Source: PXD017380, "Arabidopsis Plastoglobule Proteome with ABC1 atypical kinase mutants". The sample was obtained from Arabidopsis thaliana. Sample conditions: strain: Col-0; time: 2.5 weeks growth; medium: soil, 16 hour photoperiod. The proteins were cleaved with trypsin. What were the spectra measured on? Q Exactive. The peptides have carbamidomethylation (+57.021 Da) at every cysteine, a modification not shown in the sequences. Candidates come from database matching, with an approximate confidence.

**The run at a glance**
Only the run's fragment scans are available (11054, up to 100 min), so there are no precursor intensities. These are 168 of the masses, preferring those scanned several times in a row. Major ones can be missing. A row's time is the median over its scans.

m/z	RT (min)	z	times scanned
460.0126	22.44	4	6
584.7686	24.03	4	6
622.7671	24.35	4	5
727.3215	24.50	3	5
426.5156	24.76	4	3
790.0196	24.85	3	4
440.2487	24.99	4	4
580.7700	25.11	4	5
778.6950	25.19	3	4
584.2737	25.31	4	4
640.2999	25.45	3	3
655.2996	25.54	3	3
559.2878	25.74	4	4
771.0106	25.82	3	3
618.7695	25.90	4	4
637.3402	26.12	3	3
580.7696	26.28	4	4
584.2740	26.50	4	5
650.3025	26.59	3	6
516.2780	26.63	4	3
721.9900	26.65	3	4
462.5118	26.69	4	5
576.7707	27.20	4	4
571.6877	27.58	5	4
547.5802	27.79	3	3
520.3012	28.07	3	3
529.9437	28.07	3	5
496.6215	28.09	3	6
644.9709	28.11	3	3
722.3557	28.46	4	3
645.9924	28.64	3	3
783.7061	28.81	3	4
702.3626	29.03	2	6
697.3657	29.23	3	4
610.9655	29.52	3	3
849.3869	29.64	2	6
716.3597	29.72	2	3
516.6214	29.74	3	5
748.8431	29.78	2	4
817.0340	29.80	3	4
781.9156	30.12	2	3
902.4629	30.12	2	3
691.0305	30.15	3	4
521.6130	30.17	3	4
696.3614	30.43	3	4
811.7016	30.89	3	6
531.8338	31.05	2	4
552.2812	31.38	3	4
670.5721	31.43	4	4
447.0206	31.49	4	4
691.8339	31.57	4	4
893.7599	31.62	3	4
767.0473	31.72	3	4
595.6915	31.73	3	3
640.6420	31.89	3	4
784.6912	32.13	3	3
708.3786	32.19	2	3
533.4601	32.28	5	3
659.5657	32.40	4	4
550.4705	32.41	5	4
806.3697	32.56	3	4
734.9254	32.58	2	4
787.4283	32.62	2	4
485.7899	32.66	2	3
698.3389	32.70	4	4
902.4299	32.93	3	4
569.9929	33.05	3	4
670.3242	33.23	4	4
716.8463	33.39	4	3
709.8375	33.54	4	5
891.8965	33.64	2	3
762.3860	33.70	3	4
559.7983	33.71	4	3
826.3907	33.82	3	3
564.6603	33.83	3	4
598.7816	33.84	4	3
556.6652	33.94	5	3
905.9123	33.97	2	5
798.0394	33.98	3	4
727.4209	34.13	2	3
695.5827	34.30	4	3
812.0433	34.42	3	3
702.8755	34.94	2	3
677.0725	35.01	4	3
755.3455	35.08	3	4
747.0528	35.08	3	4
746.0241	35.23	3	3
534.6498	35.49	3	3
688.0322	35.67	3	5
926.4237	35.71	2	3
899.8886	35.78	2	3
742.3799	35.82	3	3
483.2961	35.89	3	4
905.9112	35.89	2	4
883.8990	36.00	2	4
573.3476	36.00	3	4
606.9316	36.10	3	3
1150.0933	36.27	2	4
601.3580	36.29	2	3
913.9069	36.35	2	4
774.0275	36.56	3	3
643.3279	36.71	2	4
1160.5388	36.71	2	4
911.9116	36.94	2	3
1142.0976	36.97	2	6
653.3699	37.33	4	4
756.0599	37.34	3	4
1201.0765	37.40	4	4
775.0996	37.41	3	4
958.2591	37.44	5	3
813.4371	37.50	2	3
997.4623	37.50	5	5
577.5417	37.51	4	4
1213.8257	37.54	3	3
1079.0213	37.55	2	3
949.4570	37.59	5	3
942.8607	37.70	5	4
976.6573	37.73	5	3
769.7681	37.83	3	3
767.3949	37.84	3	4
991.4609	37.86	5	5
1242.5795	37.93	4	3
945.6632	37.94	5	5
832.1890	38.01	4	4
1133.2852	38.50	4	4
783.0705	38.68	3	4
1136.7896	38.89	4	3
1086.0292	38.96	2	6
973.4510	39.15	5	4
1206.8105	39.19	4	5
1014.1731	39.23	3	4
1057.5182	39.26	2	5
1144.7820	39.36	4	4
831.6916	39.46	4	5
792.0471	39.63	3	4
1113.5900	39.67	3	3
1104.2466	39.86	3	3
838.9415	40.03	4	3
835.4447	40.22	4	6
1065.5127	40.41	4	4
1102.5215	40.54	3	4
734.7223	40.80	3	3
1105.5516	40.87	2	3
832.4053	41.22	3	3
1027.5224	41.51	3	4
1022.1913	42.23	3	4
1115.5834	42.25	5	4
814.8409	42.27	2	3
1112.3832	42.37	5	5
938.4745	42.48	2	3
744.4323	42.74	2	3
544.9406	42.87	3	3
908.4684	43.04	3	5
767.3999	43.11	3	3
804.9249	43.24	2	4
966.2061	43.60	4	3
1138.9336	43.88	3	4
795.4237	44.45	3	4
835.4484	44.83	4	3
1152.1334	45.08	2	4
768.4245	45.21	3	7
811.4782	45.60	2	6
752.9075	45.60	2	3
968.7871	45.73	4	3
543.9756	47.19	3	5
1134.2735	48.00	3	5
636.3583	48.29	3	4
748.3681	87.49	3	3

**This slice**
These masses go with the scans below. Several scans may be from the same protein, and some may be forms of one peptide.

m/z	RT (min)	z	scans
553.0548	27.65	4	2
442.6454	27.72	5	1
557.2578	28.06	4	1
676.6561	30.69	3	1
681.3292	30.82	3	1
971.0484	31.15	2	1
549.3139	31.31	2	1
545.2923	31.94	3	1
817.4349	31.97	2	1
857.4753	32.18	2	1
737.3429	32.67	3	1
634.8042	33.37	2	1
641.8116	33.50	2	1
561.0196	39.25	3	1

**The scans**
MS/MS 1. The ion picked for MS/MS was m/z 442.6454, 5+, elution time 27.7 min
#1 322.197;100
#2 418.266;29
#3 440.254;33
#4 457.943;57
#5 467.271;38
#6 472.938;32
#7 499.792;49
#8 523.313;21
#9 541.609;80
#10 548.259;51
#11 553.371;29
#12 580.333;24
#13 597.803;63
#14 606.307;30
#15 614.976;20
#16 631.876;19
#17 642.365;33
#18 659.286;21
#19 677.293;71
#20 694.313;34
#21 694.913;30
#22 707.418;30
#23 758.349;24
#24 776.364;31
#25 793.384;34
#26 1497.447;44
Top candidate: KSQILHKYPALHVEENFR 90%
From: Porphobilinogen deaminase, chloroplastic (HEMC, Q43316)
Peaks accounted for:
694.31,y5
793.38,y6
606.31,y10^2
707.42,b6
418.27,b7^2
499.79,b8^2
472.94,b12^3
677.29,y5-NH3
776.36,y6-NH3
597.80,y10-NH3^2
440.25,b4-NH3
631.88,b11-NH3^2

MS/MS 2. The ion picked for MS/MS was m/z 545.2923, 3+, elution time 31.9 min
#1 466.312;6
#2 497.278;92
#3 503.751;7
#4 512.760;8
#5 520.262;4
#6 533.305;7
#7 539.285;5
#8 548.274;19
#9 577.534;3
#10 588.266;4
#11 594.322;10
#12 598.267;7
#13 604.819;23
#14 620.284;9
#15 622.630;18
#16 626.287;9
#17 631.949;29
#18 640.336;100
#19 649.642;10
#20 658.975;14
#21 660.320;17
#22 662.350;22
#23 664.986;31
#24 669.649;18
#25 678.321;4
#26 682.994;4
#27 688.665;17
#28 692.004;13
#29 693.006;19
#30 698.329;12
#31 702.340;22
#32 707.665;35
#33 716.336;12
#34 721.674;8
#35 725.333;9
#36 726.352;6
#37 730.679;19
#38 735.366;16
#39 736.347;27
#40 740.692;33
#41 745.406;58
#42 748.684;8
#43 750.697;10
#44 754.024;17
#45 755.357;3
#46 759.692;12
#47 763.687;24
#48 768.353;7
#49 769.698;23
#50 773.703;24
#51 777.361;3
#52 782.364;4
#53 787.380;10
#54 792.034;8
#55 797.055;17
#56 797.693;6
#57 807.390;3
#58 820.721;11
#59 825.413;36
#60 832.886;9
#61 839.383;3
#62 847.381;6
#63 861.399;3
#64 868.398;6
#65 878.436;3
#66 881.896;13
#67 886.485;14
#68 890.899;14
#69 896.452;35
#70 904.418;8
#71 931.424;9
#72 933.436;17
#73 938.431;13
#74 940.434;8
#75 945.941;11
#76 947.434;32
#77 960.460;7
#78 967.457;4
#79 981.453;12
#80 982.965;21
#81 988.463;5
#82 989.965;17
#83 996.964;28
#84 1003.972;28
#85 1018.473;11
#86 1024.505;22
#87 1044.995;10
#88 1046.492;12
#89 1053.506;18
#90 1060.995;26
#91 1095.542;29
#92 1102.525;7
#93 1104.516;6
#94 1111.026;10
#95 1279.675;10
Top candidate: GSPLALAQAYETREK 99%
From: Porphobilinogen deaminase, chloroplastic (HEMC, Q43316)
Peaks accounted for:
533.31,y4
662.35,y5
825.41,y6
896.45,y7
1024.51,y8
512.76,y8^2
1095.54,y9
548.27,y9^2
604.82,y10^2
1279.68,y11
640.34,y11^2
745.41,y13^2
807.39,y6-H2O
878.44,y7-H2O
503.75,y8-H2O^2
735.37,b14-H2O^2
539.29,p-H2O^3

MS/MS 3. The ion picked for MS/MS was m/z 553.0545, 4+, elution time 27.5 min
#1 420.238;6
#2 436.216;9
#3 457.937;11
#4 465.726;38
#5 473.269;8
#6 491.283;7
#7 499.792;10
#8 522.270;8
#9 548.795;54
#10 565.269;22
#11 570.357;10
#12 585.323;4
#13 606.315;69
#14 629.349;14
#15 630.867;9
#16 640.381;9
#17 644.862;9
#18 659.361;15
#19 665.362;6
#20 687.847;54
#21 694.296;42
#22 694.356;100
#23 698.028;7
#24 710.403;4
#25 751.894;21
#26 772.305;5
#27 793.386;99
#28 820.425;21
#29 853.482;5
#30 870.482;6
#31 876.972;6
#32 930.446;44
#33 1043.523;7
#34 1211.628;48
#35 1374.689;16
Same neutral mass as scan 1, at another charge and at about the same time. Shared peaks include scan 1's b8^2, y6 and y10^2.
Top candidate: KSQILHKYPALHVEENFR 99%
From: Porphobilinogen deaminase, chloroplastic (HEMC, Q43316)
Peaks accounted for:
565.27,y4
793.39,y6
930.45,y7
465.73,y7^2
1043.52,y8
522.27,y8^2
1211.63,y10
606.32,y10^2
1374.69,y11
687.85,y11^2
751.89,y12^2
820.43,y13^2
876.97,y14^2
665.36,y16^3
570.36,b5
499.79,b8^2
640.38,b11^2
491.28,b8-NH3^2
548.80,p-NH3^4

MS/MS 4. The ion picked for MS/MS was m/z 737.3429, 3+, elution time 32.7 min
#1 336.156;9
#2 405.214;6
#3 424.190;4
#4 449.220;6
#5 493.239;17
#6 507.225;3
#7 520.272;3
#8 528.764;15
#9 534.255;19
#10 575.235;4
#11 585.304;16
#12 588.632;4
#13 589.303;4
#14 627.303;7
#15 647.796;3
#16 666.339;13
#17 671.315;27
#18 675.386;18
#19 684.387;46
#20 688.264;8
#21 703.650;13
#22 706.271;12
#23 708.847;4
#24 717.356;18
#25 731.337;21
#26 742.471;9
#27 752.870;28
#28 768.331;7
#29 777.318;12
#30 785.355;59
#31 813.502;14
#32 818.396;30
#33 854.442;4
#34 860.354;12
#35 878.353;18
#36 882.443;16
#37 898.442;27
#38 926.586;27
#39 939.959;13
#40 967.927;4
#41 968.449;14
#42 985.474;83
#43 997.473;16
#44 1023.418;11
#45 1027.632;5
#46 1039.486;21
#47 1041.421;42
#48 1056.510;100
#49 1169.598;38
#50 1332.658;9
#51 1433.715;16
Top candidate: TDDDKMATYLASLNHEETR 99%
From: Porphobilinogen deaminase, chloroplastic (HEMC, Q43316)
Peaks accounted for:
405.21,y3
534.26,y4
671.32,y5
336.16,y5^2
785.36,y6
898.44,y7
985.47,y8
493.24,y8^2
1056.51,y9
528.76,y9^2
1169.60,y10
585.30,y10^2
1332.66,y11
1433.72,y12
717.36,y12^2
752.87,y13^2
818.40,y14^2
882.44,y15^2
939.96,y16^2
997.47,y17^2
575.24,b5
706.27,b6
777.32,b7
878.35,b8
1041.42,b9
967.93,b17^2
768.33,y6-NH3
968.45,y8-NH3
1039.49,y9-NH3
708.85,y12-NH3^2
688.26,b6-H2O
860.35,b8-H2O
1023.42,b9-H2O
647.80,b12-H2O^2
731.34,p-H2O^3

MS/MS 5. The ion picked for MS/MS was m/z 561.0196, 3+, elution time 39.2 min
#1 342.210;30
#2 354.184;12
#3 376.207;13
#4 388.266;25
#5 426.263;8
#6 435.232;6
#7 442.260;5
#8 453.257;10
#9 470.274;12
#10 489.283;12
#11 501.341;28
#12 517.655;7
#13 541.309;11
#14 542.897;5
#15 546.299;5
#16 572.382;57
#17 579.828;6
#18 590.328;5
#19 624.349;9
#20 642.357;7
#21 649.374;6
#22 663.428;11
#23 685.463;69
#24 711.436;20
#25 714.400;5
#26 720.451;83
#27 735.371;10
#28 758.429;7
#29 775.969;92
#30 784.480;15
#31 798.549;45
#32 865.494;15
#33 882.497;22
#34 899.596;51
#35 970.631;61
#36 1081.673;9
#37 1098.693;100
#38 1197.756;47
Top candidate: LQGGKVQATLLALAGLK 99%
From: Porphobilinogen deaminase, chloroplastic (HEMC, Q43316)
Peaks accounted for:
501.34,y5
572.38,y6
685.46,y7
798.55,y8
899.60,y9
970.63,y10
1098.69,y11
1197.76,y12
663.43,y13^2
720.45,y15^2
784.48,y16^2
442.26,b9^2
711.44,b15^2
1081.67,y11-NH3
775.97,y16-NH3^2
865.49,b9-H2O

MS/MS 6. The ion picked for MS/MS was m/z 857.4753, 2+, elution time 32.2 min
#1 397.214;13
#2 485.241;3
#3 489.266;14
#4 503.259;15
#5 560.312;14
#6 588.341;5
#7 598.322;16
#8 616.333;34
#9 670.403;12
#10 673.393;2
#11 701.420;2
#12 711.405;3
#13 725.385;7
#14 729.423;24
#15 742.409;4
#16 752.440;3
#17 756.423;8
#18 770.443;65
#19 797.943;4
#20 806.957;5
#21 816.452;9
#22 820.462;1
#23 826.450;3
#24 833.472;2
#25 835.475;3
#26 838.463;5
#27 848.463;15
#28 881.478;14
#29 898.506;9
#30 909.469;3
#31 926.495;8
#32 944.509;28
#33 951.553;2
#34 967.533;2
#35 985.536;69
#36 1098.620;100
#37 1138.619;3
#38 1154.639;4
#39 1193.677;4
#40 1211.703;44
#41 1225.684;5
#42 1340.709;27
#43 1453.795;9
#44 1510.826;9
Top candidate: TTGDKILSQPLADIGGK 99%
From: Porphobilinogen deaminase, chloroplastic (HEMC, Q43316)
Peaks accounted for:
489.27,y5
560.31,y6
673.39,y7
770.44,y8
898.51,y9
985.54,y10
1098.62,y11
1211.70,y12
670.40,y13^2
756.42,y15^2
806.96,y16^2
616.33,b6
729.42,b7
816.45,b8
944.51,b9
1154.64,b11
1225.68,b12
1340.71,b13
1453.80,b14
1510.83,b15
752.44,y8-H2O
881.48,y9-NH3
967.53,y10-H2O
1193.68,y12-H2O
797.94,y16-H2O^2
485.24,b5-H2O
598.32,b6-H2O
711.41,b7-H2O
926.50,b9-H2O
588.34,a6
701.42,a7
848.46,p-H2O^2

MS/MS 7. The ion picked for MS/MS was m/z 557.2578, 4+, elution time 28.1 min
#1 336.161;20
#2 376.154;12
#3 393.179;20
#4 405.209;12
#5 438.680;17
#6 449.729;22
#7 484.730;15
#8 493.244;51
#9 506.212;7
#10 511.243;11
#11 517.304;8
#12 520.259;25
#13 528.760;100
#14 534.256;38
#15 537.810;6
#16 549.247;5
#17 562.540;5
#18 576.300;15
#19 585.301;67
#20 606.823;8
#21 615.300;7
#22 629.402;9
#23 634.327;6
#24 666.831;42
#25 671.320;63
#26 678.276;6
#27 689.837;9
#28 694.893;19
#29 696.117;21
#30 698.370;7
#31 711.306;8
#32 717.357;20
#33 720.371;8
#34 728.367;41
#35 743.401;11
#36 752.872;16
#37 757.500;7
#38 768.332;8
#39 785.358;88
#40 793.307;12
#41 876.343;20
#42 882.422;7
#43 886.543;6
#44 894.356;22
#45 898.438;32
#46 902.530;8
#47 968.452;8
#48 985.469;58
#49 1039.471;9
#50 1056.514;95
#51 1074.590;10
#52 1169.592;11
Compared with scan 4, the neutral mass is about 16.00 Da heavier. Recurring here: that scan's y8, y8^2, y9, y9^2, y10, y10^2, y12^2 and y13^2. Moved by the same mass: that scan's b7 to 793.31, b8 to 894.36.
Top candidate: TDDDKM[Oxidation]ATYLASLNHEETR 99%
From: Porphobilinogen deaminase, chloroplastic (HEMC, Q43316)
Peaks accounted for:
405.21,y3
534.26,y4
671.32,y5
336.16,y5^2
785.36,y6
393.18,y6^2
898.44,y7
449.73,y7^2
985.47,y8
493.24,y8^2
1056.51,y9
528.76,y9^2
1169.59,y10
585.30,y10^2
666.83,y11^2
717.36,y12^2
752.87,y13^2
793.31,b7
894.36,b8
768.33,y6-NH3
968.45,y8-NH3
484.73,y8-NH3^2
1039.47,y9-NH3
576.30,y10-H2O^2
876.34,b8-H2O
438.68,b8-H2O^2

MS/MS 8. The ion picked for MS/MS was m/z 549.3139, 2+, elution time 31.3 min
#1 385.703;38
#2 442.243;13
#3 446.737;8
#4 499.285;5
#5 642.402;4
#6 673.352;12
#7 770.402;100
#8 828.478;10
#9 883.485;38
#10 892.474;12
Top candidate: TILPCNLPR[Methyl] 35%
From: Porphobilinogen deaminase, chloroplastic (HEMC, Q43316), if the peptide is right
Peaks accounted for:
673.35,y5
770.40,y6
385.70,y6^2
883.49,y7
442.24,y7^2

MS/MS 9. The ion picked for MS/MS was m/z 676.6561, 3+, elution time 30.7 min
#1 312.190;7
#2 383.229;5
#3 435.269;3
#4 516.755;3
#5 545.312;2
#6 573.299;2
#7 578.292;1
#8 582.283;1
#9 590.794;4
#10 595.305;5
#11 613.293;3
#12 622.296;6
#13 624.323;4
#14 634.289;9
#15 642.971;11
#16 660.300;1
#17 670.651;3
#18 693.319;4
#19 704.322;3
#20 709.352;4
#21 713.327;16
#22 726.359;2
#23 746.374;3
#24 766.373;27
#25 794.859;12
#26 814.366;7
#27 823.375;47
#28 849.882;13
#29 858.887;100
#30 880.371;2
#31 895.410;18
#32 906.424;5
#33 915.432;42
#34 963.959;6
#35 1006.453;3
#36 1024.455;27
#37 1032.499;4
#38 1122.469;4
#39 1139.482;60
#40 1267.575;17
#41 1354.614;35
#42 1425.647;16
Top candidate: TPIAGYASKDEEGNCIFR 99%
From: Porphobilinogen deaminase, chloroplastic (HEMC, Q43316)
Peaks accounted for:
435.27,y3
595.31,y4
709.35,y5
766.37,y6
895.41,y7
1024.46,y8
1139.48,y9
1267.58,y10
634.29,y10^2
1354.61,y11
1425.65,y12
713.33,y12^2
794.86,y13^2
823.38,y14^2
858.89,y15^2
915.43,y16^2
963.96,y17^2
642.97,y17^3
312.19,b3
383.23,b4
1006.45,y8-H2O
704.32,y12-H2O^2
814.37,y14-H2O^2
849.88,y15-H2O^2
906.42,y16-H2O^2
670.65,p-H2O^3

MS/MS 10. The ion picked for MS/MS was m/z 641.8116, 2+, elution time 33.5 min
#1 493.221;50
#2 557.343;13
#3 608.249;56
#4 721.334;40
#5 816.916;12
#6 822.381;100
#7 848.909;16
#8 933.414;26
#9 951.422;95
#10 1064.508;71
Top candidate: AFLETLDGSCR[Methyl] 85%
From: Porphobilinogen deaminase, chloroplastic (HEMC, Q43316)
Peaks accounted for:
493.22,y4
608.25,y5
721.33,y6
822.38,y7
951.42,y8
1064.51,y9
933.41,y8-H2O

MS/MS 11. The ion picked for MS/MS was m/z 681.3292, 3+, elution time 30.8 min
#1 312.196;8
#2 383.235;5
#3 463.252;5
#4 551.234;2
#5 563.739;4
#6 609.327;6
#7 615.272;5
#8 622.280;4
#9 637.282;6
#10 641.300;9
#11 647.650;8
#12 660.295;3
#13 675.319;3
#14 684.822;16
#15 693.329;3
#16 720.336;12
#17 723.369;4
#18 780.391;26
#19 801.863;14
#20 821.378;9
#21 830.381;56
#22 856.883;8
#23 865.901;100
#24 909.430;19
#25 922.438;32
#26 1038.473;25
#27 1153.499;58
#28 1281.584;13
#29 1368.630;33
Relative to scan 9, this peptide measures about 14.02 Da heavier. Recurring here: scan 9's b3 and b4. Moved by the same mass: scan 9's y4 to 609.33, y5 to 723.37, y6 to 780.39, y7 to 909.43, y8 to 1038.47.
Top candidate: TPIAGYASKDEEGNCIFR[Methyl] 85%
From: Porphobilinogen deaminase, chloroplastic (HEMC, Q43316)
Peaks accounted for:
609.33,y4
723.37,y5
780.39,y6
909.43,y7
1038.47,y8
1153.50,y9
1281.58,y10
641.30,y10^2
1368.63,y11
684.82,y11^2
720.34,y12^2
801.86,y13^2
830.38,y14^2
865.90,y15^2
922.44,y16^2
647.65,y17^3
312.20,b3
383.24,b4
821.38,y14-H2O^2
856.88,y15-H2O^2
675.32,p-H2O^3

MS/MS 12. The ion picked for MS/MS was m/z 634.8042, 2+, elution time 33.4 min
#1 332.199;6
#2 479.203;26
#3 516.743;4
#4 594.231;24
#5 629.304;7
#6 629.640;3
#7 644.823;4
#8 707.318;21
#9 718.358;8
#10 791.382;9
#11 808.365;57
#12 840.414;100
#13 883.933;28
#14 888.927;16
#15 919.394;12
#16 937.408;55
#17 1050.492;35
Compared with scan 10, the neutral mass is about 14.01 Da lighter. Moved by the same mass: scan 10's y4 to 479.20, y5 to 594.23, y6 to 707.32, y7 to 808.37, y8 to 937.41.
Top candidate: AFLETLDGSCR 99%
From: Porphobilinogen deaminase, chloroplastic (HEMC, Q43316)
Peaks accounted for:
479.20,y4
594.23,y5
707.32,y6
808.37,y7
937.41,y8
1050.49,y9
332.20,b3
919.39,y8-H2O
516.74,y9-H2O^2

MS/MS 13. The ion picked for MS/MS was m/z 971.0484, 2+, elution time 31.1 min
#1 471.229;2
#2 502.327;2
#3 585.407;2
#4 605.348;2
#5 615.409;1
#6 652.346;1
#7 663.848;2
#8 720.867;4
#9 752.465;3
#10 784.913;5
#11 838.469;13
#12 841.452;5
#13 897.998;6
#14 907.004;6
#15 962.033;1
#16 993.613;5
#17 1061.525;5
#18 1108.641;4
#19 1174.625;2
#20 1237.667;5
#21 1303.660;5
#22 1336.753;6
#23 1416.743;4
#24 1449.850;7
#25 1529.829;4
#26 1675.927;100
Top candidate: KHPELVEDGAIHIEIIK 99%
From: Porphobilinogen deaminase, chloroplastic (HEMC, Q43316)
Peaks accounted for:
502.33,y4
615.41,y5
752.47,y6
993.61,y9
1108.64,y10
1237.67,y11
1336.75,y12
1449.85,y13
1675.93,y15
838.47,y15^2
907.00,y16^2
605.35,b5
663.85,b12^2
784.91,b14^2
841.45,b15^2
898.00,b16^2
962.03,p-H2O^2

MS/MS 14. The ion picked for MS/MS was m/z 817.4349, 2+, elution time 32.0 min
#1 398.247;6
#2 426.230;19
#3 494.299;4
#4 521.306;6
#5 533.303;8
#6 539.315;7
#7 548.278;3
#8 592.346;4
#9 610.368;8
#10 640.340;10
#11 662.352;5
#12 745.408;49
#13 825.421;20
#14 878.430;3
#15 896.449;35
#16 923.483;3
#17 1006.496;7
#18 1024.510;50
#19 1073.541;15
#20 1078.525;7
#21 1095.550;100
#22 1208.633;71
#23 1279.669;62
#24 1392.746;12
The same neutral mass as scan 2, at another charge and at about the same time. Shared peaks include scan 2's y6, y7, y8, y9, y9^2, y11, y11^2 and y13^2.
Top candidate: GSPLALAQAYETREK 99%
From: Porphobilinogen deaminase, chloroplastic (HEMC, Q43316)
Peaks accounted for:
533.30,y4
662.35,y5
825.42,y6
896.45,y7
1024.51,y8
1095.55,y9
548.28,y9^2
1208.63,y10
1279.67,y11
640.34,y11^2
1392.75,y12
745.41,y13^2
426.23,b5
539.32,b6
610.37,b7
878.43,y7-H2O
1006.50,y8-H2O
1078.53,y9-NH3
521.31,b6-H2O
592.35,b7-H2O

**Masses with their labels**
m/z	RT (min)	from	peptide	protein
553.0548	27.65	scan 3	KSQILHKYPALHVEENFR	HEMC
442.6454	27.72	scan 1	KSQILHKYPALHVEENFR	HEMC
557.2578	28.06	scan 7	TDDDKM[Oxidation]ATYLASLNHEETR	HEMC
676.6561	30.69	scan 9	TPIAGYASKDEEGNCIFR	HEMC
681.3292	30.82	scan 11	TPIAGYASKDEEGNCIFR[Methyl]	HEMC
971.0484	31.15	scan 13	KHPELVEDGAIHIEIIK	HEMC
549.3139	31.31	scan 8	TILPCNLPR[Methyl] (only a guess)	HEMC, if the peptide is right
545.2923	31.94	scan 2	GSPLALAQAYETREK	HEMC
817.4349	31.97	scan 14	GSPLALAQAYETREK	HEMC
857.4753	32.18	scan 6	TTGDKILSQPLADIGGK	HEMC
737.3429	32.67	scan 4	TDDDKMATYLASLNHEETR	HEMC
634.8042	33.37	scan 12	AFLETLDGSCR	HEMC
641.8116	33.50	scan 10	AFLETLDGSCR[Methyl]	HEMC
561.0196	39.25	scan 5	LQGGKVQATLLALAGLK	HEMC

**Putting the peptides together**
- Scans 1, 2, 3, 4, 5, 6, 7, 9, 10, 11, 12, 13 and 14: 8 peptides of Porphobilinogen deaminase, chloroplastic (HEMC, Q43316). These scans cover residues 81-95, 99-132, 206-223, 233-249, 281-299 and 307-335 of its 382 residues. Scan 8 may belong here too.